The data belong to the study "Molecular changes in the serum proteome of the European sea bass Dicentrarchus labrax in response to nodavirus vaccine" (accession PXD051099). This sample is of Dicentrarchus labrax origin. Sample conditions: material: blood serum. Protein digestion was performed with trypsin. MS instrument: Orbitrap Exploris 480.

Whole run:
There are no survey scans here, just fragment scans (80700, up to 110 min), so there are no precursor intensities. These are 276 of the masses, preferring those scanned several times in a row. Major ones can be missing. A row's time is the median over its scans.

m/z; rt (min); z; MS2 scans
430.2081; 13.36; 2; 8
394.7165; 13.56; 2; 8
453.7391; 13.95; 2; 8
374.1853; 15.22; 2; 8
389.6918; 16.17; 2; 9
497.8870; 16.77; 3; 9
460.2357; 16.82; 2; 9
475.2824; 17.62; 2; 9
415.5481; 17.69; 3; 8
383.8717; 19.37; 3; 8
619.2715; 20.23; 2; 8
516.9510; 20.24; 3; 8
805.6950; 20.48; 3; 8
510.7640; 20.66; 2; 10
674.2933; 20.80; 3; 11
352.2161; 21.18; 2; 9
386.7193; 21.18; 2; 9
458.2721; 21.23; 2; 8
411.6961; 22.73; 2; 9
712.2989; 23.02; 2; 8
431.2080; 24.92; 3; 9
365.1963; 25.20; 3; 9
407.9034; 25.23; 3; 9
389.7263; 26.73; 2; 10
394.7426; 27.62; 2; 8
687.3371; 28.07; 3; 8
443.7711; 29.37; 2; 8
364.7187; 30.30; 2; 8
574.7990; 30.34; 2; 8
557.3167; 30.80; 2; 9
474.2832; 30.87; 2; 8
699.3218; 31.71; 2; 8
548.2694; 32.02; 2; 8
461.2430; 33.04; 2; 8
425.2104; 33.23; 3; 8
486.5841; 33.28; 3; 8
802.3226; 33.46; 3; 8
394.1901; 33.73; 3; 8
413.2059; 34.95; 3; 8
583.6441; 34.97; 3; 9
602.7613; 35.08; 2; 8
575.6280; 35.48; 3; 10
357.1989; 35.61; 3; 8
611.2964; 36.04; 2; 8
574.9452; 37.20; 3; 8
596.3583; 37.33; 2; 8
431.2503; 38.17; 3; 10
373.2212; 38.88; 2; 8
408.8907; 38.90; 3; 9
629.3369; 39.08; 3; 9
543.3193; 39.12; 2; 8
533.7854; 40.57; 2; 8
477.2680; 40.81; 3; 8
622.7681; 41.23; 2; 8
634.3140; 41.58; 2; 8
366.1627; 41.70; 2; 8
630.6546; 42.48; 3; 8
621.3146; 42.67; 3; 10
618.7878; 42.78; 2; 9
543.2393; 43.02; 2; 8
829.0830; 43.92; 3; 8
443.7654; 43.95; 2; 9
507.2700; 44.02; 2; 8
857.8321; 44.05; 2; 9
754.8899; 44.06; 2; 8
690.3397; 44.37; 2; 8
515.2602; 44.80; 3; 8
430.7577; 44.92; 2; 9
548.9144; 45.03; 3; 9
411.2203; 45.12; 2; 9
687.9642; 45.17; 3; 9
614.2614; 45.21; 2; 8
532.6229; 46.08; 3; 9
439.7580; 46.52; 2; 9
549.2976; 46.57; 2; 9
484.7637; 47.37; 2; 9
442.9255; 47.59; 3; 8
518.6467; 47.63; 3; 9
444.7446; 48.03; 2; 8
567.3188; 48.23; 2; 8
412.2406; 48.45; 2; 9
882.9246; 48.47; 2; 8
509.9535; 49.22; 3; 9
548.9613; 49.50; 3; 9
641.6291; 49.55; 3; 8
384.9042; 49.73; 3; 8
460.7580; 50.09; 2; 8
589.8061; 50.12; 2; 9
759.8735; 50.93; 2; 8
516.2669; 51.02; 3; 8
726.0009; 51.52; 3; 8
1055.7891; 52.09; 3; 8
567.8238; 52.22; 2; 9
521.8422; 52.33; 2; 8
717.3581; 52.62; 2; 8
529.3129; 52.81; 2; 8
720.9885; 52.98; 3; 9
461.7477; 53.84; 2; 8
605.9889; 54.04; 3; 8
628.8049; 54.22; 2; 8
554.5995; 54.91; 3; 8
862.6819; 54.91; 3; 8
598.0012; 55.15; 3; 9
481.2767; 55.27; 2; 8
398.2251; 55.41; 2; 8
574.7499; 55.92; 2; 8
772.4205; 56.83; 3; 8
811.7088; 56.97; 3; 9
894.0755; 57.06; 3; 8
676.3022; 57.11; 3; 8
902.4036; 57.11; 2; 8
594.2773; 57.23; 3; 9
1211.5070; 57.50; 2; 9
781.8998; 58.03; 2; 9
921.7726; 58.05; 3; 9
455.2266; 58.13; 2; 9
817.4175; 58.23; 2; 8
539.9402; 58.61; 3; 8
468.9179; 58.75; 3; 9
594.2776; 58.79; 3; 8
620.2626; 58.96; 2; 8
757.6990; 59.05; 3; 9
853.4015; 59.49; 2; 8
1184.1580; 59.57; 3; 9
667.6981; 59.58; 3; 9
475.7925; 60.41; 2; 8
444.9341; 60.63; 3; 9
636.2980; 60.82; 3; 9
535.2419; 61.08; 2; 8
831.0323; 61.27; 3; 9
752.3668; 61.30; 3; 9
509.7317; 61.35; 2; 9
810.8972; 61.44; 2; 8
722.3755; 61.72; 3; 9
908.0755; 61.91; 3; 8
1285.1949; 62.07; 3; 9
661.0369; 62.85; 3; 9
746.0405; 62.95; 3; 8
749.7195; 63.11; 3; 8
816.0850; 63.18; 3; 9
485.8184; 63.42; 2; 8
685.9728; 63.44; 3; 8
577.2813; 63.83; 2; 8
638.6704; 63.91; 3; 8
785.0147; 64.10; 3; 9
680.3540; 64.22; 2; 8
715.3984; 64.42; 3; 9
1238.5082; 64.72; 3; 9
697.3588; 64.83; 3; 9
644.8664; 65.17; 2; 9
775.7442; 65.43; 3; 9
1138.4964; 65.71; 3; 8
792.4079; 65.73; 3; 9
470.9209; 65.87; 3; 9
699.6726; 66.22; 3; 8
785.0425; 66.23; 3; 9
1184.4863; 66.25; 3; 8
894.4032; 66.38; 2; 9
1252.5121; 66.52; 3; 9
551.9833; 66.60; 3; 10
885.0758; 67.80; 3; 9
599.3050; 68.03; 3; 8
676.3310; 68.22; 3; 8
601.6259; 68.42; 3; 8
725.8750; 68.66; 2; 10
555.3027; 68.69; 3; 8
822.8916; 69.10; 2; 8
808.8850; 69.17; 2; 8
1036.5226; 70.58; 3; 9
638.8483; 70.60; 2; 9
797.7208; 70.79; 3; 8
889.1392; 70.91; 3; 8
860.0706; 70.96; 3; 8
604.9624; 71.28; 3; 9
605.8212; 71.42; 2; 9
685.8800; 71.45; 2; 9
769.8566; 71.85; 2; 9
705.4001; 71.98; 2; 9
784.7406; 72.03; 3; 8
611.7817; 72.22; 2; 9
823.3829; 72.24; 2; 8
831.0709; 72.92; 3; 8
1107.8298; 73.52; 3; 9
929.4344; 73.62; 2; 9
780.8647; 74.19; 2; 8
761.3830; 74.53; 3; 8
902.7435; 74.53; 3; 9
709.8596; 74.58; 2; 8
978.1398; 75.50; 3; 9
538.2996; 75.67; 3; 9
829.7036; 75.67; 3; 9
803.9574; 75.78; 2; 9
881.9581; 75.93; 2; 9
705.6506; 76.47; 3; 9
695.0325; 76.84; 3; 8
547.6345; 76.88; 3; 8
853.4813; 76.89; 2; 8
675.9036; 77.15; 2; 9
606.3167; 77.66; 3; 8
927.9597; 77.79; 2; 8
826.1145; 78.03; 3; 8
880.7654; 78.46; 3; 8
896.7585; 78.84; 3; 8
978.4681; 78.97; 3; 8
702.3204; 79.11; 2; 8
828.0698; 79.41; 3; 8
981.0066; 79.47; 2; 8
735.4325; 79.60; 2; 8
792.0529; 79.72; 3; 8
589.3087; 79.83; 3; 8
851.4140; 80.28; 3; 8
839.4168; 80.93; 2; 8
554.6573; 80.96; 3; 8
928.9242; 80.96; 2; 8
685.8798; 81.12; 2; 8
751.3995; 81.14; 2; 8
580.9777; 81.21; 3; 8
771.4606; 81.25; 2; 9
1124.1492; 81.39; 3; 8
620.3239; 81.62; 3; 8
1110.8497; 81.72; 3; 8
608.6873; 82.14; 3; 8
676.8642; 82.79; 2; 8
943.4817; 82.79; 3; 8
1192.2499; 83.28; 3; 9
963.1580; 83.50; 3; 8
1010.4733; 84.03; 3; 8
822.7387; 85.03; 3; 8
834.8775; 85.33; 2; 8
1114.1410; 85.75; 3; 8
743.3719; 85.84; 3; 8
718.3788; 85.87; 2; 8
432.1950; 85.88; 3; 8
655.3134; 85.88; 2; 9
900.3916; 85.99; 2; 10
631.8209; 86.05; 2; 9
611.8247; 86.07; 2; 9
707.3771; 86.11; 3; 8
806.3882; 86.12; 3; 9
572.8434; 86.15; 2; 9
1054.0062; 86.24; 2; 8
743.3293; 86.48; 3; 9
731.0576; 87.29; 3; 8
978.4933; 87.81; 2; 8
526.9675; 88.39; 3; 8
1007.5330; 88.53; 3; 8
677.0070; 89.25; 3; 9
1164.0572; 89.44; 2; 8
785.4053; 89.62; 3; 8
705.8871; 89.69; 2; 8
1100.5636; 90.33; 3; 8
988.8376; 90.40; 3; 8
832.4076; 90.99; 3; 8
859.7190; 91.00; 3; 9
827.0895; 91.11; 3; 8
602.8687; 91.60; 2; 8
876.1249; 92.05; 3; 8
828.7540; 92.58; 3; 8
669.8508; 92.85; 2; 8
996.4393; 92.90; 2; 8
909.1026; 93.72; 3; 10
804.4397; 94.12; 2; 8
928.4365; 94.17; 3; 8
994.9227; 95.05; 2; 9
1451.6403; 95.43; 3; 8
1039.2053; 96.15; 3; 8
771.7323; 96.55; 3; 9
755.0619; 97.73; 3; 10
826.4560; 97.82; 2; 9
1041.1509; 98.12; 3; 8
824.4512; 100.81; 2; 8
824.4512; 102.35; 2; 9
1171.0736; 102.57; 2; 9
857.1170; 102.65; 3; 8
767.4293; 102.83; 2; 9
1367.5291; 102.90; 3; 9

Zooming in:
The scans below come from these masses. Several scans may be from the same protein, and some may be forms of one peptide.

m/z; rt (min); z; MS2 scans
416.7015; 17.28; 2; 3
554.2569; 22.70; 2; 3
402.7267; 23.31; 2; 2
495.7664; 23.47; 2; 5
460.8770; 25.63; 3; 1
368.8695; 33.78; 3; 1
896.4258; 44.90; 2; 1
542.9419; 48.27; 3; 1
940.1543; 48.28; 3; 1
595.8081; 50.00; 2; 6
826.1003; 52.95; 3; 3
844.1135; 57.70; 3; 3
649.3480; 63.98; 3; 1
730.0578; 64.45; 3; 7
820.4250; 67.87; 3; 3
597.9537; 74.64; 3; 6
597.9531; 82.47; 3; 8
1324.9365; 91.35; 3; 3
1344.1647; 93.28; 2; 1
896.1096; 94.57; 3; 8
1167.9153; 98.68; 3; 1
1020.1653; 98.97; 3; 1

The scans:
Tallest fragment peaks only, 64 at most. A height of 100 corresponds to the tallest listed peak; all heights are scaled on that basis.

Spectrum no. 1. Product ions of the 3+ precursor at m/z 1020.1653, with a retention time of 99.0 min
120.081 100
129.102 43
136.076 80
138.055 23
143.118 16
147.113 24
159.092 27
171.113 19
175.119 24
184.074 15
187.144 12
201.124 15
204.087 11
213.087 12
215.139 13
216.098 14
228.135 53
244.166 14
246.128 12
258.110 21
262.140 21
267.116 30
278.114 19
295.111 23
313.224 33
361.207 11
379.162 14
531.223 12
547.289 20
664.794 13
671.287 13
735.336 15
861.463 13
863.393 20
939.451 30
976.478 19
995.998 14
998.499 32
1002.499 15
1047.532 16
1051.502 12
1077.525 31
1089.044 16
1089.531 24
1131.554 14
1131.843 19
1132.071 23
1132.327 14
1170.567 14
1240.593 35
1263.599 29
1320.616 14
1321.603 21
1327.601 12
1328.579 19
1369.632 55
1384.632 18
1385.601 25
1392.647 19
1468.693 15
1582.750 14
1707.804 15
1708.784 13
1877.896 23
Identified fragments:
m/z 147.113: y_1 +K
m/z 262.140: y_2 +D
m/z 361.207: y_3 +V
m/z 547.289: y_4 +W
m/z 861.463: y_6 +WK
m/z 1047.532: y_8 +GE
m/z 1263.599: y_10 +SE
m/z 1392.647: y_11 +E
m/z 1707.804: y_14 +SDI
m/z 1877.896: y_16 +GL
m/z 939.451: y_16++
m/z 995.998: y_17++ +I
m/z 1170.567: y_19++ +YW
m/z 171.113: b_2 +IG
m/z 228.135: b_3 +G
m/z 129.102: y_1-H2O
m/z 143.118: a_2
m/z 379.162: int YTN
m/z 136.076: immonium Y
m/z 159.092: immonium W
Possible peptides:
#1 IGGLYTNYWIGLSDIESEGEWKWVDK (prob. 99%)
From: C-type lectin domain-containing protein (LOC127366840, A0A8C4DX03)
Probably co-isolated: MYYNVEYTIQETTC(cam)PK (2+), giving y_2 244.166, b_2 295.111, b_5 671.287, y_6 735.336, y_7 863.393, y_8 976.478, y_9 1077.525, y_10 1240.593, y_11 1369.632, y_12 1468.693, y_13 1582.750

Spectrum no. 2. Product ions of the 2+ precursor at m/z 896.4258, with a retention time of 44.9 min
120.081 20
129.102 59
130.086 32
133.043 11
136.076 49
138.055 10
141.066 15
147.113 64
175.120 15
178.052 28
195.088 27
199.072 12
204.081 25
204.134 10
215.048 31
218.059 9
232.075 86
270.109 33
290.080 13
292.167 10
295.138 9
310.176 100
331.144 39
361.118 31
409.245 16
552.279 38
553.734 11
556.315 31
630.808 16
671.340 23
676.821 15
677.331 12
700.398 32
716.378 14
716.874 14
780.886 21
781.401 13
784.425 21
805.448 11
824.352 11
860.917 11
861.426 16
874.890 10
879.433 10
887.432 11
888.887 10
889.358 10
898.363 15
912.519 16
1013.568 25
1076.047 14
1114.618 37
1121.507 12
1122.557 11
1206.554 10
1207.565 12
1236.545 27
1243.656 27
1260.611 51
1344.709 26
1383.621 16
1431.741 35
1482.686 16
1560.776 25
Identified fragments:
m/z 147.113: y_1 +K
m/z 310.176: y_2 +Y
m/z 409.245: y_3 +V
m/z 556.315: y_4 +F
m/z 671.340: y_5 +D
m/z 784.425: y_6 +I
m/z 912.519: y_7 +K
m/z 1013.568: y_8 +T
m/z 1114.618: y_9 +T
m/z 1243.656: y_10 +E
m/z 1344.709: y_11 +T
m/z 1431.741: y_12 +S
m/z 716.378: y_12++
m/z 1560.776: y_13 +E
m/z 780.886: y_13++
m/z 860.917: y_14++ +C(cam)
m/z 232.075: b_2 +AC(cam)
m/z 361.118: b_3 +E
m/z 1121.507: b_10
m/z 1236.545: b_11 +D
m/z 1383.621: b_12 +F
m/z 1482.686: b_13 +V
m/z 129.102: y_1-H2O
m/z 130.086: y_1-NH3
m/z 292.167: y_2-H2O
m/z 204.081: a_2
m/z 887.432: parent-H2O++
m/z 290.080: int C(cam)E
m/z 120.081: immonium F
m/z 133.043: immonium C(cam)
m/z 136.076: immonium Y
m/z 716.874: y_12++ 13C
m/z 861.426: y_14++ 13C
Possible peptides:
#1 AC(cam)ESTETTKIDFVYK (prob. 75%)

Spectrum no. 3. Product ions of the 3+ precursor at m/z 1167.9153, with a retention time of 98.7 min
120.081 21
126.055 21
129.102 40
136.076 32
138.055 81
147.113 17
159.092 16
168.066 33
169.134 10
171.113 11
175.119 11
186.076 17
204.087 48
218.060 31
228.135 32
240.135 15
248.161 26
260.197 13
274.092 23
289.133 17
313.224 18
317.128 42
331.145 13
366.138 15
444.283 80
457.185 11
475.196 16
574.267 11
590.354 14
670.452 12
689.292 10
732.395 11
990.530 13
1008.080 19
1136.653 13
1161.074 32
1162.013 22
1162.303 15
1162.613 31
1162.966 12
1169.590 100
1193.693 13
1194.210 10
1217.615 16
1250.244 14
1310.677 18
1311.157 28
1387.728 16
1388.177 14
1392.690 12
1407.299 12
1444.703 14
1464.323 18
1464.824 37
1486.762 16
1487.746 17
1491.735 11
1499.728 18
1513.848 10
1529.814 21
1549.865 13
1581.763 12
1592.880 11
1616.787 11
Relative to scan 1, this peptide measures about 443.25 Da heavier. Shared peaks include that scan's b_2, b_3 and y_1. Moved by the same mass, divided by the ion's charge: that scan's y_4 to 990.530 (y_8 here), y_16++ to 1161.074 (y_20++ here), y_17++ to 1217.615 (y_21++ here).
Identified fragments:
m/z 147.113: y_1 +K
m/z 260.197: y_2 +L
m/z 590.354: y_5 +KSD
m/z 990.530: y_8 +WVD
m/z 1161.074: y_20++
m/z 1217.615: y_21++ +I
m/z 1499.728: y_25++
m/z 171.113: b_2 +IG
m/z 228.135: b_3 +G
m/z 129.102: y_1-H2O
m/z 136.076: immonium Y
m/z 159.092: immonium W
Possible peptides:
#1 IGGLYTNYWIGLSDIESEGEWKWVDKSDLK (prob. 90%)
From: C-type lectin domain-containing protein (LOC127366840, A0A8C4DX03)

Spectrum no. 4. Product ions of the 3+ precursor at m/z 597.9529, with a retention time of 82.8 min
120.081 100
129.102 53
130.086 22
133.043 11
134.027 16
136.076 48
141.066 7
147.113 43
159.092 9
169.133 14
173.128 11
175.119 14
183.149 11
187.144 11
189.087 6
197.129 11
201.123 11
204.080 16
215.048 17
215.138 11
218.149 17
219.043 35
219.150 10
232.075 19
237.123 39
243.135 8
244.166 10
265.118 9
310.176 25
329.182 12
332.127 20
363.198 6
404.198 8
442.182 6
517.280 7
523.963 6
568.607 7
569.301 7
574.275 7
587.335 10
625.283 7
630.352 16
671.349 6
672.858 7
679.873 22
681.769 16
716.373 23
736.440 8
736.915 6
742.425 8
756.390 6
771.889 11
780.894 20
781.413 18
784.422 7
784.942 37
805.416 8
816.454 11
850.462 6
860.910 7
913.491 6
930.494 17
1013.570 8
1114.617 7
Identified fragments:
m/z 147.113: y_1 +K
m/z 310.176: y_2 +Y
m/z 784.422: y_6
m/z 1013.570: y_8 +TK
m/z 1114.617: y_9 +T
m/z 672.858: y_11++ +TE
m/z 716.373: y_12++ +S
m/z 780.894: y_13++ +E
m/z 860.910: y_14++ +C(cam)
m/z 574.275: y_14+++
m/z 232.075: b_2 +AC(cam)
m/z 129.102: y_1-H2O
m/z 130.086: y_1-NH3
m/z 771.889: y_13-H2O++
m/z 204.080: a_2
m/z 120.081: immonium F
m/z 133.043: immonium C(cam)
m/z 136.076: immonium Y
Possible peptides:
#1 AC(cam)ESTETTKIDFVYK (prob. 75%)

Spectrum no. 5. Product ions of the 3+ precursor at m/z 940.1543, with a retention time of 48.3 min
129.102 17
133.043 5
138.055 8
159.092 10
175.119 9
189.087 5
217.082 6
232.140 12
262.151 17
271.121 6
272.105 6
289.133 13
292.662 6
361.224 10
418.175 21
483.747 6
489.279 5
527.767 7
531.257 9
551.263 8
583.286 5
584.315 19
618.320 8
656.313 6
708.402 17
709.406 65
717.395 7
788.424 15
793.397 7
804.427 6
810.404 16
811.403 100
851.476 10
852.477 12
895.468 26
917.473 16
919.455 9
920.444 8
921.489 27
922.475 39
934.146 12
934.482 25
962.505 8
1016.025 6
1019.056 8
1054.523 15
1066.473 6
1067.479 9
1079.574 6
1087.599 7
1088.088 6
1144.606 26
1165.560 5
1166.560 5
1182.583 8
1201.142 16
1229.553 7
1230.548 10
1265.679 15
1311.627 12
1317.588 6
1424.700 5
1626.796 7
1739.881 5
Identified fragments:
m/z 175.119: y_1 +R
m/z 232.140: y_2 +G
m/z 489.279: y_4 +KE
m/z 618.320: y_5 +E
m/z 717.395: y_6 +V
m/z 788.424: y_7 +A
m/z 917.473: y_8 +E
m/z 1054.523: y_9 +H
m/z 527.767: y_9++
m/z 1182.583: y_10 +Q
m/z 1311.627: y_11 +E
m/z 656.313: y_11++
m/z 1424.700: y_12 +I
m/z 1626.796: y_14 +TT
m/z 1739.881: y_15 +L
m/z 962.505: y_17++ +AI
m/z 1019.056: y_18++ +L
m/z 1087.599: y_19++ +H
m/z 1144.606: y_21++ +GG
m/z 1201.142: y_22++ +I
m/z 1265.679: y_23++ +E
m/z 289.133: b_2 +C(cam)K
m/z 418.175: b_3 +E
m/z 531.257: b_4 +I
m/z 483.747: b_9++
m/z 1079.574: b_10 +I
m/z 1016.025: b_18++
m/z 1165.560: y_10-NH3
m/z 583.286: y_10-NH3++
m/z 271.121: b_2-H2O
m/z 272.105: b_2-NH3
m/z 133.043: a_1
m/z 934.146: parent-H2O+++
m/z 934.482: parent-NH3+++
m/z 1166.560: y_10-NH3 13C
Possible peptides:
#1 C(cam)KEIGGHLAILTTIEQHEAVEKEGR (prob. 99%)
From: C-type lectin domain-containing protein (LOC127366840, A0A8C4DX03)

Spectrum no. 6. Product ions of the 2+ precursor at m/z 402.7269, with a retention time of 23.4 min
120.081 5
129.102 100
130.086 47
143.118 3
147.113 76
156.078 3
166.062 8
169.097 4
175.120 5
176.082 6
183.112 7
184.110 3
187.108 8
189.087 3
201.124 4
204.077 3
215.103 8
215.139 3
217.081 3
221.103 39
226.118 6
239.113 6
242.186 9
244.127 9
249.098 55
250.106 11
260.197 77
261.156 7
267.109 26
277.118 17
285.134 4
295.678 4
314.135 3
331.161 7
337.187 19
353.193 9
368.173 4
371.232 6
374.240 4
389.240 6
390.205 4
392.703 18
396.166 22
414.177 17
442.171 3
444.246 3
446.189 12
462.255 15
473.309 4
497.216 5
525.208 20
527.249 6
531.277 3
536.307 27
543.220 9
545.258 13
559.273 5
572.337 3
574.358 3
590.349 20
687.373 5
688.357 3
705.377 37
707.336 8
Compared with scan 3, the neutral mass is about 2697.28 Da lighter. Recurring here: that scan's y_1, y_2 and y_5.
Identified fragments:
m/z 147.113: y_1 +K
m/z 260.197: y_2 +L
m/z 462.255: y_4 +SD
m/z 590.349: y_5 +K
m/z 295.678: y_5++
m/z 705.377: y_6 +D
m/z 353.193: y_6++
m/z 215.103: b_2 +VD
m/z 545.258: b_5 +KSD
m/z 129.102: y_1-H2O
m/z 130.086: y_1-NH3
m/z 242.186: y_2-H2O
m/z 444.246: y_4-H2O
m/z 572.337: y_5-H2O
m/z 687.373: y_6-H2O
m/z 688.357: y_6-NH3
m/z 527.249: b_5-H2O
m/z 187.108: a_2
m/z 331.161: int DKS
m/z 446.189: int DKSD
Possible peptides:
#1 VDKSDLK (prob. 98%)
From: C-type lectin domain-containing protein (LOC127366840, A0A8C4DX03)

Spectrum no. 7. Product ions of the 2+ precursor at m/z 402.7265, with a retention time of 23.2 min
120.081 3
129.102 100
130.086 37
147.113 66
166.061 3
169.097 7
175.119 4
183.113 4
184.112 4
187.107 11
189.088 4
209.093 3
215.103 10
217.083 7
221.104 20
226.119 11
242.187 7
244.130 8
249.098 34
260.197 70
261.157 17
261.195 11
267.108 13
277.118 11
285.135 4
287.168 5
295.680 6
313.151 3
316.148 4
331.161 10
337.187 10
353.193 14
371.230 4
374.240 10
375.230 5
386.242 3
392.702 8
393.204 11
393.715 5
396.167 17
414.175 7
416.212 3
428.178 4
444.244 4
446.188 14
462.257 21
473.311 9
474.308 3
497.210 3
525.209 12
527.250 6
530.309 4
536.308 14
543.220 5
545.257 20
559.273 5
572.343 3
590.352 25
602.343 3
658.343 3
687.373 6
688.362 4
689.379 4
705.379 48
Same precursor as scan 6 and at about the same time. Shared peaks include that scan's b_5, y_1, y_2, y_4, y_5, y_5++, y_6 and y_6++.
Identified fragments:
m/z 147.113: y_1 +K
m/z 260.197: y_2 +L
m/z 462.257: y_4 +SD
m/z 590.352: y_5 +K
m/z 295.680: y_5++
m/z 705.379: y_6 +D
m/z 353.193: y_6++
m/z 215.103: b_2 +VD
m/z 545.257: b_5 +KSD
m/z 658.343: b_6 +L
m/z 129.102: y_1-H2O
m/z 130.086: y_1-NH3
m/z 242.187: y_2-H2O
m/z 444.244: y_4-H2O
m/z 572.343: y_5-H2O
m/z 287.168: y_5-NH3++
m/z 687.373: y_6-H2O
m/z 527.250: b_5-H2O
m/z 187.107: a_2
m/z 244.130: int DK
m/z 313.151: int DKS-H2O
m/z 316.148: int SDL
m/z 331.161: int DKS
m/z 446.188: int DKSD
Possible peptides:
#1 VDKSDLK (prob. 99%)
From: C-type lectin domain-containing protein (LOC127366840, A0A8C4DX03)

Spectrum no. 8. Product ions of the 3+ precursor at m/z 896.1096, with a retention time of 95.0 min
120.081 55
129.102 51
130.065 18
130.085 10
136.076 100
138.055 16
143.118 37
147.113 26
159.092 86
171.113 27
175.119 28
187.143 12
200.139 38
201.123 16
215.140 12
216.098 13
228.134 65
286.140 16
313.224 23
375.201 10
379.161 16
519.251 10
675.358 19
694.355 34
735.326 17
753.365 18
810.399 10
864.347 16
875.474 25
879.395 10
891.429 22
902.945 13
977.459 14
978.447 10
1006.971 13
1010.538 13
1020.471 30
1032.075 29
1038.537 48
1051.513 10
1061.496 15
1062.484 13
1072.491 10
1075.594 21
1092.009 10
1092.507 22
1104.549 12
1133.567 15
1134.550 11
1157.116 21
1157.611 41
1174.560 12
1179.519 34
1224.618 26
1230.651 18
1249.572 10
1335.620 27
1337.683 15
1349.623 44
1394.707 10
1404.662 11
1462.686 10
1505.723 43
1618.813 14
Identified fragments:
m/z 147.113: y_1 +K
m/z 519.251: y_4 +GEW
m/z 735.326: y_6 +SE
m/z 977.459: y_8 +IE
m/z 1179.519: y_10 +SD
m/z 1349.623: y_12 +GL
m/z 1462.686: y_13 +I
m/z 875.474: b_8
m/z 1038.537: b_9 +Y
m/z 1224.618: b_10 +W
m/z 1337.683: b_11 +I
m/z 1394.707: b_12 +G
m/z 129.102: y_1-H2O
m/z 130.085: y_1-NH3
m/z 1104.549: b_20-NH3++
m/z 1010.538: a_9
m/z 228.134: int IGG
m/z 379.161: int YTN
m/z 136.076: immonium Y
m/z 159.092: immonium W
Possible peptides:
#1 RIGGLYTNYWIGLSDIESEGEWK (prob. 90%)
From: C-type lectin domain-containing protein (LOC127366840, A0A8C4DX03)

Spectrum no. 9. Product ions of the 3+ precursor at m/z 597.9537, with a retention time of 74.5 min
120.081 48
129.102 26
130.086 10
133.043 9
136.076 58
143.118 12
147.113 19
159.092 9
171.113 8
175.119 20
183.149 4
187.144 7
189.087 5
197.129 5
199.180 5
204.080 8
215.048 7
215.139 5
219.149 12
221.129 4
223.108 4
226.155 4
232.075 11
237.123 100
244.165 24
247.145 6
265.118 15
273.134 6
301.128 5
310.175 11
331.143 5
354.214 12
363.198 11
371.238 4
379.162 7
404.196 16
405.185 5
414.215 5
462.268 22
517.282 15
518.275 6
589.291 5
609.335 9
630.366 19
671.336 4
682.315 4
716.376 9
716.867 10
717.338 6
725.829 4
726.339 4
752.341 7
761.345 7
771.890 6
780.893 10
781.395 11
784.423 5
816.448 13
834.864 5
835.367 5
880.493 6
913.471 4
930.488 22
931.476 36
Identified fragments:
m/z 147.113: y_1 +K
m/z 310.175: y_2 +Y
m/z 671.336: y_5 +DFV
m/z 784.423: y_6 +I
m/z 716.376: y_12++
m/z 780.893: y_13++ +E
m/z 232.075: b_2 +AC(cam)
m/z 129.102: y_1-H2O
m/z 130.086: y_1-NH3
m/z 771.890: y_13-H2O++
m/z 204.080: a_2
m/z 120.081: immonium F
m/z 133.043: immonium C(cam)
m/z 136.076: immonium Y
m/z 781.395: y_13++ 13C
Possible peptides:
#1 AC(cam)ESTETTKIDFVYK (prob. 40%)

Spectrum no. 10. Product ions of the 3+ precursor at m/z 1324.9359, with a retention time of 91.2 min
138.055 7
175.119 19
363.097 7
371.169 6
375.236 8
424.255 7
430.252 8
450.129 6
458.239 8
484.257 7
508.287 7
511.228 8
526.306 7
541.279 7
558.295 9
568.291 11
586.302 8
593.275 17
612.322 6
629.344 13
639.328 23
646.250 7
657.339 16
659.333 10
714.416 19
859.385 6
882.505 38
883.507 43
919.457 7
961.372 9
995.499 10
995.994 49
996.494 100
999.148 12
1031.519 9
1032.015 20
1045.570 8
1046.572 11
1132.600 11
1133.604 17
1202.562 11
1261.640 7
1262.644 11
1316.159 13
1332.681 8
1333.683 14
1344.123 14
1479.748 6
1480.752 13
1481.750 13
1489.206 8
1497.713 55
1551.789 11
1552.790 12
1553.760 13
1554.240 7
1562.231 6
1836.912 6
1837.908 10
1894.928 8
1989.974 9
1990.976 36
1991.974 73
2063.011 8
Identified fragments:
m/z 175.119: y_1 +R
m/z 458.239: y_4 +PGE
m/z 593.275: y_10++
m/z 1202.562: y_20++
m/z 1344.123: y_23++ +PAD
m/z 1497.713: y_26++ +PPI
m/z 1562.231: y_27++ +E
m/z 363.097: b_3 +C(cam)SD
m/z 450.129: b_4 +S
m/z 1489.206: y_26-NH3++
m/z 646.250: b_6-H2O
m/z 961.372: b_8-H2O
Possible peptides:
#1 C(cam)SDSLTWEPPIPADLQC(cam)INENTFVPEGQC(cam)RPGER (prob. 90%)
From: Complement component 6, duplicate 2 (LOC127370008, A0A8C4NZE6)

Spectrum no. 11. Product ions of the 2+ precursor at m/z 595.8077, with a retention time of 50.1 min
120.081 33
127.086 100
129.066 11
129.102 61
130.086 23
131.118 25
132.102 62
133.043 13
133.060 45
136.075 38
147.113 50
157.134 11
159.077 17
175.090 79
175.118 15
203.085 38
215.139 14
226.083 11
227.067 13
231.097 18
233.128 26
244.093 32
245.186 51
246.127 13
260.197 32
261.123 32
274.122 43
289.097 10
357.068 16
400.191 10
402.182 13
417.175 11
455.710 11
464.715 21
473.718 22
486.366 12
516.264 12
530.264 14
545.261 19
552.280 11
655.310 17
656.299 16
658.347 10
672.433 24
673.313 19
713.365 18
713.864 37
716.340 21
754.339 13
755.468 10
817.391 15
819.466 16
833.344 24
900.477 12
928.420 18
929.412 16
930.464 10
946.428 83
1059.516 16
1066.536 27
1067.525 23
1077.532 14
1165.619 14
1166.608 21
Identified fragments:
m/z 132.102: y_1 +L
m/z 245.186: y_2 +L
m/z 1077.532: y_9
m/z 274.122: b_2 +IC(cam)
m/z 402.182: b_3 +Q
m/z 716.340: b_6 +KDA
m/z 817.391: b_7 +T
m/z 946.428: b_8 +E
m/z 473.718: b_8++
m/z 1059.516: b_9 +L
m/z 530.264: b_9++
m/z 900.477: y_8-NH3
m/z 400.191: b_7-H2O++
m/z 928.420: b_8-H2O
m/z 929.412: b_8-NH3
m/z 464.715: b_8-H2O++
m/z 246.127: a_2
m/z 133.043: immonium C(cam)
Possible peptides:
#1 IC(cam)QKDATELL (prob. 99%)
From: C-type lectin domain-containing protein (LOC127366840, A0A8C4DX03)

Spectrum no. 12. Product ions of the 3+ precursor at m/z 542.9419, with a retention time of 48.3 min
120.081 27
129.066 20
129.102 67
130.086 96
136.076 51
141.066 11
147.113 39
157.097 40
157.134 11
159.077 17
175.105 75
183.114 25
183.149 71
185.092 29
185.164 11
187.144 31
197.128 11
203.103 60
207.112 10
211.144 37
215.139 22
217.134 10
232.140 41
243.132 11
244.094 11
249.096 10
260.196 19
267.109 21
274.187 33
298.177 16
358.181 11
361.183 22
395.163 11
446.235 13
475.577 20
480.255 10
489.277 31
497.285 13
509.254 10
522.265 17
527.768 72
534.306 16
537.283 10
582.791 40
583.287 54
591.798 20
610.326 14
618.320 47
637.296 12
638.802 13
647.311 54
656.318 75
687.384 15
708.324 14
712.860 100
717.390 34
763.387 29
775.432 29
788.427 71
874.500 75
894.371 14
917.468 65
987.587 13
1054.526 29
Relative to scan 5, the neutral mass is about 1191.64 Da lighter. Shared peaks include that scan's y_4, y_5, y_6, y_7, y_8, y_9, y_9++ and y_11++.
Identified fragments:
m/z 232.140: y_2 +GR
m/z 361.183: y_3 +E
m/z 489.277: y_4 +K
m/z 618.320: y_5 +E
m/z 717.390: y_6 +V
m/z 788.427: y_7 +A
m/z 917.468: y_8 +E
m/z 1054.526: y_9 +H
m/z 527.768: y_9++
m/z 591.798: y_10++ +Q
m/z 656.318: y_11++ +E
m/z 712.860: y_12++ +I
m/z 475.577: y_12+++
m/z 763.387: y_13++ +T
m/z 203.103: b_2 +TT
m/z 582.791: y_10-H2O++
m/z 583.287: y_10-NH3++
m/z 647.311: y_11-H2O++
m/z 185.092: b_2-H2O
m/z 298.177: b_3-H2O
m/z 175.105: a_2
m/z 187.144: int TI-CO
m/z 197.128: int TI-H2O
m/z 215.139: int TI
m/z 243.132: int IE
m/z 249.096: int HE-H2O
m/z 267.109: int HE
Possible peptides:
#1 TTIEQHEAVEKEGR (prob. 99%)
From: C-type lectin domain-containing protein (LOC127366840, A0A8C4DX03)

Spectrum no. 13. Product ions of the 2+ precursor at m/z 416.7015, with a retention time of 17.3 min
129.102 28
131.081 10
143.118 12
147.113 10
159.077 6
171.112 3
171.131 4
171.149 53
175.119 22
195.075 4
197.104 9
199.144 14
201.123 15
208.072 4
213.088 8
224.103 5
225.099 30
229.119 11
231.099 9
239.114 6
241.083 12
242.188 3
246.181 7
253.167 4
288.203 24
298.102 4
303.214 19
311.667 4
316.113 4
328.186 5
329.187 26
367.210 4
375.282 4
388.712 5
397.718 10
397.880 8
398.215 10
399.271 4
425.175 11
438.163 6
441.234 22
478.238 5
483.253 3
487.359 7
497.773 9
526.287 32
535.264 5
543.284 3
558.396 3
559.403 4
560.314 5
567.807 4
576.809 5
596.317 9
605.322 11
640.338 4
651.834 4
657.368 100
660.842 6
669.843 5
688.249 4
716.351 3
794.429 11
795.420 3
Identified fragments: no ion series assigned
Possible peptides: no reliable match

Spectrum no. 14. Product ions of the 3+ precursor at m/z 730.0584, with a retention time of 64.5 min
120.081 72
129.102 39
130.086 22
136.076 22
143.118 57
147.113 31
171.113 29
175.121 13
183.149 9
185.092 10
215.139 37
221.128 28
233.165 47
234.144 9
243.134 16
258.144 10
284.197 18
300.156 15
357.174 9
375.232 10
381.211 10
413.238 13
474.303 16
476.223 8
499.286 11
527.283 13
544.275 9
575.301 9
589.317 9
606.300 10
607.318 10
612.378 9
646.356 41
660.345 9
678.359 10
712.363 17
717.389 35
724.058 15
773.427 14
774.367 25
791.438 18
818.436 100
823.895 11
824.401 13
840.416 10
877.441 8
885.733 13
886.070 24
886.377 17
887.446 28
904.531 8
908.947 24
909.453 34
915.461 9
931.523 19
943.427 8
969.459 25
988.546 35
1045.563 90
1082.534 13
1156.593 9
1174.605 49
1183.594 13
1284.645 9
Identified fragments:
m/z 147.113: y_1 +K
m/z 575.301: y_5
m/z 712.363: y_6 +H
m/z 840.416: y_7 +Q
m/z 969.459: y_8 +E
m/z 1082.534: y_9 +I
m/z 1183.594: y_10 +T
m/z 1284.645: y_11 +T
m/z 243.134: b_2 +EI
m/z 300.156: b_3 +G
m/z 357.174: b_4 +G
m/z 607.318: b_6 +HL
m/z 678.359: b_7 +A
m/z 791.438: b_8 +I
m/z 904.531: b_9 +L
m/z 129.102: y_1-H2O
m/z 130.086: y_1-NH3
m/z 258.144: y_2-H2O
m/z 476.223: b_5-H2O
m/z 589.317: b_6-H2O
m/z 660.345: b_7-H2O
m/z 773.427: b_8-H2O
m/z 215.139: a_2
m/z 724.058: parent-H2O+++
Possible peptides:
#1 EIGGHLAILTTIEQHEAVEK (prob. 99%)
From: C-type lectin domain-containing protein (LOC127366840, A0A8C4DX03)
Probably co-isolated: LGIEGGITAGDVTVR (2+), giving b_2 171.113, b_3 284.197, y_3 375.232, b_4 413.238, y_4 474.303, b_6 527.283, y_6 646.356, y_7 717.389, y_8 818.436, y_9 931.523, y_10 988.546, y_11 1045.563, y_12 1174.605

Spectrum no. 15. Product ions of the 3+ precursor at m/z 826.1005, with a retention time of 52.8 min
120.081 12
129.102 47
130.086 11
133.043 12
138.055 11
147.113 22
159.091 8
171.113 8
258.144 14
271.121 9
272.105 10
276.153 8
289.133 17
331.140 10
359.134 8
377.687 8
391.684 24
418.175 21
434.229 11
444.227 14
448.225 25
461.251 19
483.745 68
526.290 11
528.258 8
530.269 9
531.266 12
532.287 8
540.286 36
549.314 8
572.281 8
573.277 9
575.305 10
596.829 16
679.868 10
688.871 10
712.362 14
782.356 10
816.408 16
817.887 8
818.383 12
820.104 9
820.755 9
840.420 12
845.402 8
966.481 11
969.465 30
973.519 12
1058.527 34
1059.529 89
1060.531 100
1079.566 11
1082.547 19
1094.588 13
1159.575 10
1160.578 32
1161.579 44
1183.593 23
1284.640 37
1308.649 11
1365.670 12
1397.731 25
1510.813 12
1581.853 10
Relative to scan 14, this peptide measures about 288.13 Da heavier. Recurring here: scan 14's y_1, y_5, y_6, y_7, y_8, y_9, y_10 and y_11. Moved by the same mass: that scan's b_7 to 966.481 (b_9 here), b_8 to 1079.566 (b_10 here).
Identified fragments:
m/z 147.113: y_1 +K
m/z 276.153: y_2 +E
m/z 575.305: y_5 +EAV
m/z 712.362: y_6 +H
m/z 840.420: y_7 +Q
m/z 969.465: y_8 +E
m/z 1082.547: y_9 +I
m/z 1183.593: y_10 +T
m/z 1284.640: y_11 +T
m/z 1397.731: y_12 +L
m/z 1510.813: y_13 +I
m/z 1581.853: y_14 +A
m/z 973.519: y_18++
m/z 1094.588: y_20++ +EI
m/z 289.133: b_2 +C(cam)K
m/z 418.175: b_3 +E
m/z 782.356: b_7
m/z 391.684: b_7++
m/z 448.225: b_8++ +L
m/z 966.481: b_9 +A
m/z 483.745: b_9++
m/z 1079.566: b_10 +I
m/z 540.286: b_10++
m/z 596.829: b_11++ +L
m/z 129.102: y_1-H2O
m/z 130.086: y_1-NH3
m/z 258.144: y_2-H2O
m/z 271.121: b_2-H2O
m/z 272.105: b_2-NH3
m/z 688.871: b_13-H2O++
m/z 133.043: a_1
m/z 820.104: parent-H2O+++
m/z 171.113: int IG
Possible peptides:
#1 C(cam)KEIGGHLAILTTIEQHEAVEK (prob. 99%)
From: C-type lectin domain-containing protein (LOC127366840, A0A8C4DX03)

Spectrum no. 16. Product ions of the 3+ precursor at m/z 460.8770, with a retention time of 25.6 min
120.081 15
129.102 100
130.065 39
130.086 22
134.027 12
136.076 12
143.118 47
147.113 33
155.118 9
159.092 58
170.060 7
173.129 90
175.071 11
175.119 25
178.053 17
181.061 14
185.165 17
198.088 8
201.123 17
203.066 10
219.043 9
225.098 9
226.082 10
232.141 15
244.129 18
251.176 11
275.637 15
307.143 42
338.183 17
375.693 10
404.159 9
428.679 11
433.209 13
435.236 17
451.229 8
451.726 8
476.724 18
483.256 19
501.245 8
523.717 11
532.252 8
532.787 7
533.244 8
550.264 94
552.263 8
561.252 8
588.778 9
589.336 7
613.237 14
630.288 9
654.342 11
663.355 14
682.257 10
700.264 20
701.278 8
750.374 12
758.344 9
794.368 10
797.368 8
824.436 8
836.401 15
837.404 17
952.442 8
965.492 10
Identified fragments:
m/z 147.113: y_1 +K
m/z 307.143: y_2 +C(cam)
m/z 435.236: y_3 +K
m/z 550.264: y_4 +N(deam)
m/z 275.637: y_4++
m/z 663.355: y_5 +I
m/z 750.374: y_6 +S
m/z 375.693: y_6++
m/z 433.209: y_7++ +D
m/z 952.442: y_8 +S
m/z 476.724: y_8++
m/z 129.102: y_1-H2O
m/z 130.086: y_1-NH3
m/z 532.252: y_4-H2O
m/z 533.244: y_4-NH3
m/z 561.252: y_9-NH3++
m/z 225.098: b_2-H2O
m/z 226.082: b_2-NH3
m/z 613.237: b_5-H2O
m/z 700.264: b_6-H2O
m/z 404.159: int N(deam)KC(cam)
m/z 159.092: immonium W
Possible peptides:
#1 QNWSDSIN(deam)KC(cam)K (prob. 99%)
From: C-type lectin domain-containing protein (LOC127366840, A0A8C4DX03)

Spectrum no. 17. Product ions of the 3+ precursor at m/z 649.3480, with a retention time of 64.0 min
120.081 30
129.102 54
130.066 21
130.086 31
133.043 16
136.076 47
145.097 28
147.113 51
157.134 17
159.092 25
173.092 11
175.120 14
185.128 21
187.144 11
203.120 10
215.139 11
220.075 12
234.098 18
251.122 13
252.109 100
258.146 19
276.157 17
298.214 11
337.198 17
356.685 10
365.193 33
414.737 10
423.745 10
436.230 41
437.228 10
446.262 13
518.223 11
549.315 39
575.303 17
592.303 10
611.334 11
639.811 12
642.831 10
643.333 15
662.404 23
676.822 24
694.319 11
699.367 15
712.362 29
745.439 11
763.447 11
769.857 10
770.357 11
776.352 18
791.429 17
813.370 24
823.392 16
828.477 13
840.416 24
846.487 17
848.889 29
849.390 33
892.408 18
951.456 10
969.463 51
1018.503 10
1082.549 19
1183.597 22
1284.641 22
Compared with scan 14, the neutral mass is about 242.13 Da lighter. The peaks in common include scan 14's y_1, y_5, y_6, y_7, y_8, y_9, y_10 and y_11. Shifted by that mass: scan 14's b_6 to 365.193 (b_4 here), b_7 to 436.230 (b_5 here), b_8 to 549.315 (b_6 here), b_9 to 662.404 (b_7 here).
Identified fragments:
m/z 147.113: y_1 +K
m/z 276.157: y_2 +E
m/z 446.262: y_4 +AV
m/z 575.303: y_5 +E
m/z 712.362: y_6 +H
m/z 356.685: y_6++
m/z 840.416: y_7 +Q
m/z 969.463: y_8 +E
m/z 1082.549: y_9 +I
m/z 1183.597: y_10 +T
m/z 592.303: y_10++
m/z 1284.641: y_11 +T
m/z 642.831: y_11++
m/z 699.367: y_12++ +L
m/z 791.429: y_14++ +AI
m/z 611.334: y_16+++ +HL
m/z 252.109: b_3 +GGH
m/z 365.193: b_4 +L
m/z 436.230: b_5 +A
m/z 549.315: b_6 +I
m/z 662.404: b_7 +L
m/z 763.447: b_8 +T
m/z 129.102: y_1-H2O
m/z 130.086: y_1-NH3
m/z 258.146: y_2-H2O
m/z 823.392: y_7-NH3
m/z 951.456: y_8-H2O
m/z 234.098: b_3-H2O
m/z 745.439: b_8-H2O
m/z 846.487: b_9-H2O
m/z 423.745: b_9-H2O++
m/z 337.198: a_4
m/z 157.134: int LA-CO
m/z 185.128: int LA
m/z 187.144: int LT-CO
m/z 215.139: int LT
m/z 298.214: int LAI
m/z 643.333: y_11++ 13C
Possible peptides:
#1 GGHLAILTTIEQHEAVEK (prob. 99%)
From: C-type lectin domain-containing protein (LOC127366840, A0A8C4DX03)

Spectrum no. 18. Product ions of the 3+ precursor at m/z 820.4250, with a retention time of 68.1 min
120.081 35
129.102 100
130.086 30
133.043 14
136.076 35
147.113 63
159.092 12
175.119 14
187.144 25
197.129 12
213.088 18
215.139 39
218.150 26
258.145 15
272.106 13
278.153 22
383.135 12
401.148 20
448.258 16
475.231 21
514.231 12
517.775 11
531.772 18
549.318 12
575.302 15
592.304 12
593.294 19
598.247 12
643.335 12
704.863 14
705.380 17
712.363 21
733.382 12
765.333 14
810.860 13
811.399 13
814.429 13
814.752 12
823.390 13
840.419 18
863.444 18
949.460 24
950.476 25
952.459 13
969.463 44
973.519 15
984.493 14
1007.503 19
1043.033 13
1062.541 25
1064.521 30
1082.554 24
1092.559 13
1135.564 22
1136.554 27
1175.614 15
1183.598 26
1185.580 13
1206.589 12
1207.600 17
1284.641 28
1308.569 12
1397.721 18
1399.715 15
Against scan 15, this peptide measures about 17.03 Da lighter. Recurring here: scan 15's y_6, y_7, y_8, y_9, y_10, y_11, y_12 and y_18++. Shifted by that mass, divided by the ion's charge: that scan's b_2 to 272.106, b_3 to 401.148, b_7 to 765.333, b_9 to 949.460, b_9++ to 475.231.
Identified fragments:
m/z 147.113: y_1 +K
m/z 575.302: y_5
m/z 712.363: y_6 +H
m/z 840.419: y_7 +Q
m/z 969.463: y_8 +E
m/z 1082.554: y_9 +I
m/z 1183.598: y_10 +T
m/z 592.304: y_10++
m/z 1284.641: y_11 +T
m/z 1397.721: y_12 +L
m/z 973.519: y_18++
m/z 272.106: b_2 +C(pyrocam)K
m/z 401.148: b_3 +E
m/z 514.231: b_4 +I
m/z 765.333: b_7 +GGH
m/z 949.460: b_9 +LA
m/z 475.231: b_9++
m/z 1062.541: b_10 +I
m/z 531.772: b_10++
m/z 1175.614: b_11 +L
m/z 1007.503: b_18++
m/z 1043.033: b_19++ +A
m/z 1092.559: b_20++ +V
m/z 129.102: y_1-H2O
m/z 130.086: y_1-NH3
m/z 258.145: y_2-H2O
m/z 823.390: y_7-NH3
m/z 383.135: b_3-H2O
m/z 814.429: parent-H2O+++
m/z 814.752: parent-NH3+++
m/z 187.144: int LT-CO
m/z 197.129: int LT-H2O
m/z 215.139: int LT
Possible peptides:
#1 C(pyrocam)KEIGGHLAILTTIEQHEAVEK (prob. 75%)
From: C-type lectin domain-containing protein (LOC127366840, A0A8C4DX03), if the peptide is right

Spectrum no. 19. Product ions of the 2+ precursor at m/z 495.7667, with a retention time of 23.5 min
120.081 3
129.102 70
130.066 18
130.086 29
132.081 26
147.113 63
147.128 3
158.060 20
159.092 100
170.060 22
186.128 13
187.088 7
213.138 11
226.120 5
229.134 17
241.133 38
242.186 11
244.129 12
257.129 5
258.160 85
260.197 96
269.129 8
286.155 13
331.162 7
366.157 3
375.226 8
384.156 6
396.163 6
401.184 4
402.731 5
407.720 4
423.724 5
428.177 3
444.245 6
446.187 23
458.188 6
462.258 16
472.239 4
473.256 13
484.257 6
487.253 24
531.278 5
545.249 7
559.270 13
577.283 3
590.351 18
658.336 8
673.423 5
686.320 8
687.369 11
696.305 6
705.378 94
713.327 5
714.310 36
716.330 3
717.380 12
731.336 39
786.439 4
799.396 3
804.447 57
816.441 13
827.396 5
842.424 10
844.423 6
Against scan 6, this peptide measures about 186.08 Da heavier. Recurring here: scan 6's y_1, y_2, y_4, y_5 and y_6. Moved by the same mass: that scan's b_2 to 401.184 (b_3 here), b_5 to 731.336 (b_6 here).
Identified fragments:
m/z 147.113: y_1 +K
m/z 260.197: y_2 +L
m/z 375.226: y_3 +D
m/z 462.258: y_4 +S
m/z 590.351: y_5 +K
m/z 705.378: y_6 +D
m/z 804.447: y_7 +V
m/z 402.731: y_7++
m/z 286.155: b_2 +WV
m/z 401.184: b_3 +D
m/z 731.336: b_6 +KSD
m/z 844.423: b_7 +L
m/z 129.102: y_1-H2O
m/z 130.086: y_1-NH3
m/z 242.186: y_2-H2O
m/z 444.245: y_4-H2O
m/z 687.369: y_6-H2O
m/z 786.439: y_7-H2O
m/z 713.327: b_6-H2O
m/z 714.310: b_6-NH3
m/z 827.396: b_7-NH3
m/z 258.160: a_2
m/z 487.253: parent-NH3++
m/z 244.129: int DK
m/z 331.162: int DKS
m/z 446.187: int DKSD
m/z 159.092: immonium W
Possible peptides:
#1 WVDKSDLK (prob. 99%)
From: C-type lectin domain-containing protein (LOC127366840, A0A8C4DX03)

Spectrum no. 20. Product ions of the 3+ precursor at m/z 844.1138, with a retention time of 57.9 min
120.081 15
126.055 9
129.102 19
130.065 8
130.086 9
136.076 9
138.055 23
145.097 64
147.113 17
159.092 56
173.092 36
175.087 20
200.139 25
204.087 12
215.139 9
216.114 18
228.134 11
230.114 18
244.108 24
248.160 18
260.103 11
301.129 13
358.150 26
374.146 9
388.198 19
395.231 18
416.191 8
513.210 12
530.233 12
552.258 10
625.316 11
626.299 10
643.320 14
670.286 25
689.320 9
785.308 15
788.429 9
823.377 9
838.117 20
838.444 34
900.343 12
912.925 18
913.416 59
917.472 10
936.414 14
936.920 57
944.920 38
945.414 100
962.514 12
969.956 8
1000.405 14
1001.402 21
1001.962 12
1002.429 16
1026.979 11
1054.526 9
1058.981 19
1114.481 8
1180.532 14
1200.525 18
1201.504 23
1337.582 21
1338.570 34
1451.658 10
Against scan 5, this peptide measures about 288.12 Da lighter. Recurring here: that scan's y_7, y_8, y_9 and y_17++.
Identified fragments:
m/z 788.429: y_7
m/z 917.472: y_8 +E
m/z 1054.526: y_9 +H
m/z 962.514: y_17++
m/z 215.139: a_2
m/z 838.117: parent-H2O+++
m/z 838.444: parent-NH3+++
Possible peptides:
#1 EIGGHLAILTTIEQHEAVEKEGR (prob. 60%)
From: C-type lectin domain-containing protein (LOC127366840, A0A8C4DX03), if the peptide is right

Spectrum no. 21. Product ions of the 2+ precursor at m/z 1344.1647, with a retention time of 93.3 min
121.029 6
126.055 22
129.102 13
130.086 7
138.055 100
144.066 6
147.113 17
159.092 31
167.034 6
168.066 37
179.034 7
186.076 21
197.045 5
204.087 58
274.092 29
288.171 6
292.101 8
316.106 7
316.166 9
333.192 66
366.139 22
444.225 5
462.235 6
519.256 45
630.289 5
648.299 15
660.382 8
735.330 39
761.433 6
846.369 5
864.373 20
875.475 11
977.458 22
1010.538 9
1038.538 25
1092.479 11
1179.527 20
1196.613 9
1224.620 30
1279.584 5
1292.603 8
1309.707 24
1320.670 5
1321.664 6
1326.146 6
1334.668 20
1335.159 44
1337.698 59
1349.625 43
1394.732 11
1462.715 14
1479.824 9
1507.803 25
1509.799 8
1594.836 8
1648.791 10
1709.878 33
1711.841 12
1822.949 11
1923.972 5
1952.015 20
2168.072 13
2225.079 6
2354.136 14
Identified fragments:
m/z 147.113: y_1 +K
m/z 333.192: y_2 +W
m/z 462.235: y_3 +E
m/z 519.256: y_4 +G
m/z 648.299: y_5 +E
m/z 735.330: y_6 +S
m/z 864.373: y_7 +E
m/z 977.458: y_8 +I
m/z 1092.479: y_9 +D
m/z 1179.527: y_10 +S
m/z 1292.603: y_11 +L
m/z 1349.625: y_12 +G
m/z 1462.715: y_13 +I
m/z 1648.791: y_14 +W
m/z 660.382: b_6
m/z 761.433: b_7 +T
m/z 875.475: b_8 +N
m/z 1038.538: b_9 +Y
m/z 1224.620: b_10 +W
m/z 1337.698: b_11 +I
m/z 1394.732: b_12 +G
m/z 1507.803: b_13 +L
m/z 1594.836: b_14 +S
m/z 1709.878: b_15 +D
m/z 1822.949: b_16 +I
m/z 1952.015: b_17 +E
m/z 2168.072: b_19 +SE
m/z 2225.079: b_20 +G
m/z 2354.136: b_21 +E
m/z 129.102: y_1-H2O
m/z 130.086: y_1-NH3
m/z 316.166: y_2-NH3
m/z 444.225: y_3-H2O
m/z 630.289: y_5-H2O
m/z 846.369: y_7-H2O
m/z 1320.670: b_11-NH3
m/z 1010.538: a_9
m/z 1309.707: a_11
m/z 1334.668: parent-H2O++
m/z 1335.159: parent-NH3++
m/z 159.092: immonium W
m/z 1321.664: b_11-NH3 13C
Possible peptides:
#1 RIGGLYTNYWIGLSDIESEGEWK isolated at M+1 (prob. 99%)
From: C-type lectin domain-containing protein (LOC127366840, A0A8C4DX03)

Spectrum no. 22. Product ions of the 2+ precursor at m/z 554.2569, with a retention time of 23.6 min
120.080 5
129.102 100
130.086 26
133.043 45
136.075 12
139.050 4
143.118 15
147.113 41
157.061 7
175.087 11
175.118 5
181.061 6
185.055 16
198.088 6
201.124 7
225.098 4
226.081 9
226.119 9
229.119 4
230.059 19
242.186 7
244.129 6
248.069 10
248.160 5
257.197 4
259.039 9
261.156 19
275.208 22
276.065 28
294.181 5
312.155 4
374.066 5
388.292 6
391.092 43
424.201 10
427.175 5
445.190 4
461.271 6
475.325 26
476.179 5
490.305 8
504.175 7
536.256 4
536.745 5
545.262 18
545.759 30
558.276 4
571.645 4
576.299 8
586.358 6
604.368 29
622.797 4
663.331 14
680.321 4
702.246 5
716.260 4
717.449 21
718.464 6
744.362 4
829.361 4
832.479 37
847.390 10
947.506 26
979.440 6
Identified fragments:
m/z 147.113: y_1 +K
m/z 261.156: y_2 +N
m/z 461.271: y_4 +SI
m/z 576.299: y_5 +D
m/z 663.331: y_6 +S
m/z 979.440: y_8 +NW(ox)
m/z 445.190: b_3 +QNW(ox)
m/z 129.102: y_1-H2O
m/z 130.086: y_1-NH3
m/z 244.129: y_2-NH3
m/z 847.390: y_7-H2O
m/z 424.201: y_7-H2O++
m/z 225.098: b_2-H2O
m/z 226.081: b_2-NH3
m/z 427.175: b_3-H2O
m/z 716.260: b_6-H2O
Possible peptides:
#1 QNW(ox)SDSINK (prob. 75%)
From: C-type lectin domain-containing protein (LOC127366840, A0A8C4DX03), if the peptide is right

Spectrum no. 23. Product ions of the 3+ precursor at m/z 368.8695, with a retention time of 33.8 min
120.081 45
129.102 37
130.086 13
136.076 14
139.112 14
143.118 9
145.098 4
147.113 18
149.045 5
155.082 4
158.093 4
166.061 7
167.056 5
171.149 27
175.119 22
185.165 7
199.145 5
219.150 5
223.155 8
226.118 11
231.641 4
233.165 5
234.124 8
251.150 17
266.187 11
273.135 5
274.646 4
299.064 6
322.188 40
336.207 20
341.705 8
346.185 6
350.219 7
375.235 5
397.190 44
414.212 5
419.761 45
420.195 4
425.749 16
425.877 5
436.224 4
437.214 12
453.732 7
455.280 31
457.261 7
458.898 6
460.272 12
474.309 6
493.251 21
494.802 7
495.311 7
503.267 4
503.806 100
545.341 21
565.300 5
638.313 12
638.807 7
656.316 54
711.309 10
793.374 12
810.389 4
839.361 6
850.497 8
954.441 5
Identified fragments:
m/z 175.119: y_1 +R
m/z 346.185: y_3 +NG
m/z 493.251: y_4 +F
m/z 656.316: y_5 +Y
m/z 793.374: y_6 +H
m/z 397.190: y_6++
m/z 453.732: y_7++ +L
m/z 503.267: y_8++ +V
m/z 199.145: b_2 +VV
m/z 158.093: y_1-NH3
m/z 171.149: a_2
m/z 350.219: int VLH
m/z 414.212: int LHY
m/z 120.081: immonium F
m/z 136.076: immonium Y
Possible peptides:
#1 VVLHYFNGR (prob. 99%)
From: Glutathione S-transferase (gsta.1, A0A8C4DC55)

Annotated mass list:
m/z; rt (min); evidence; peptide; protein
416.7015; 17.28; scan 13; unknown; -
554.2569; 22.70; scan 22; QNW(ox)SDSINK (uncertain); C-type lectin domain-containing protein (A0A8C4DX03), if the peptide is right
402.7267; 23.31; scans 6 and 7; VDKSDLK; C-type lectin domain-containing protein (A0A8C4DX03)
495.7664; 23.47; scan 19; WVDKSDLK; C-type lectin domain-containing protein (A0A8C4DX03)
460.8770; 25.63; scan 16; QNWSDSIN(deam)KC(cam)K; C-type lectin domain-containing protein (A0A8C4DX03)
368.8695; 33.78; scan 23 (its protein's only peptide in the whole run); VVLHYFNGR; gsta.1 (rests on one peptide)
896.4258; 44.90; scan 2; AC(cam)ESTETTKIDFVYK (uncertain); -
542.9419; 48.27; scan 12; TTIEQHEAVEKEGR; C-type lectin domain-containing protein (A0A8C4DX03)
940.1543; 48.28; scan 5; C(cam)KEIGGHLAILTTIEQHEAVEKEGR; C-type lectin domain-containing protein (A0A8C4DX03)
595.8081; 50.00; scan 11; IC(cam)QKDATELL; C-type lectin domain-containing protein (A0A8C4DX03)
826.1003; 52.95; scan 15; C(cam)KEIGGHLAILTTIEQHEAVEK; C-type lectin domain-containing protein (A0A8C4DX03)
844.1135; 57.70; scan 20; EIGGHLAILTTIEQHEAVEKEGR (uncertain); C-type lectin domain-containing protein (A0A8C4DX03), if the peptide is right
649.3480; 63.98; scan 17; GGHLAILTTIEQHEAVEK; C-type lectin domain-containing protein (A0A8C4DX03)
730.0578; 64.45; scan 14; EIGGHLAILTTIEQHEAVEK; C-type lectin domain-containing protein (A0A8C4DX03)
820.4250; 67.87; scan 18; C(pyrocam)KEIGGHLAILTTIEQHEAVEK (uncertain); C-type lectin domain-containing protein (A0A8C4DX03), if the peptide is right
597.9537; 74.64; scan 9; AC(cam)ESTETTKIDFVYK (only a guess); -
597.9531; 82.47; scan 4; AC(cam)ESTETTKIDFVYK (uncertain); -
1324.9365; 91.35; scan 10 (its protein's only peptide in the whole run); C(cam)SDSLTWEPPIPADLQC(cam)INENTFVPEGQC(cam)RPGER; Complement component 6, duplicate 2 (A0A8C4NZE6) (rests on one peptide)
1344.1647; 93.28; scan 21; RIGGLYTNYWIGLSDIESEGEWK isolated at M+1; C-type lectin domain-containing protein (A0A8C4DX03)
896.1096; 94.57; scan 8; RIGGLYTNYWIGLSDIESEGEWK; C-type lectin domain-containing protein (A0A8C4DX03)
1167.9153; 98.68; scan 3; IGGLYTNYWIGLSDIESEGEWKWVDKSDLK; C-type lectin domain-containing protein (A0A8C4DX03)
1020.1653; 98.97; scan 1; IGGLYTNYWIGLSDIESEGEWKWVDK; C-type lectin domain-containing protein (A0A8C4DX03)

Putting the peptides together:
- Scans 1, 3, 5, 6, 7, 8, 11, 12, 14, 15, 16, 17, 19 and 21: 12 peptides of C-type lectin domain-containing protein (LOC127366840, A0A8C4DX03). These scans cover residues 95-159 and 205-214 of its 214 residues. Scans 18, 20 and 22 may belong here too.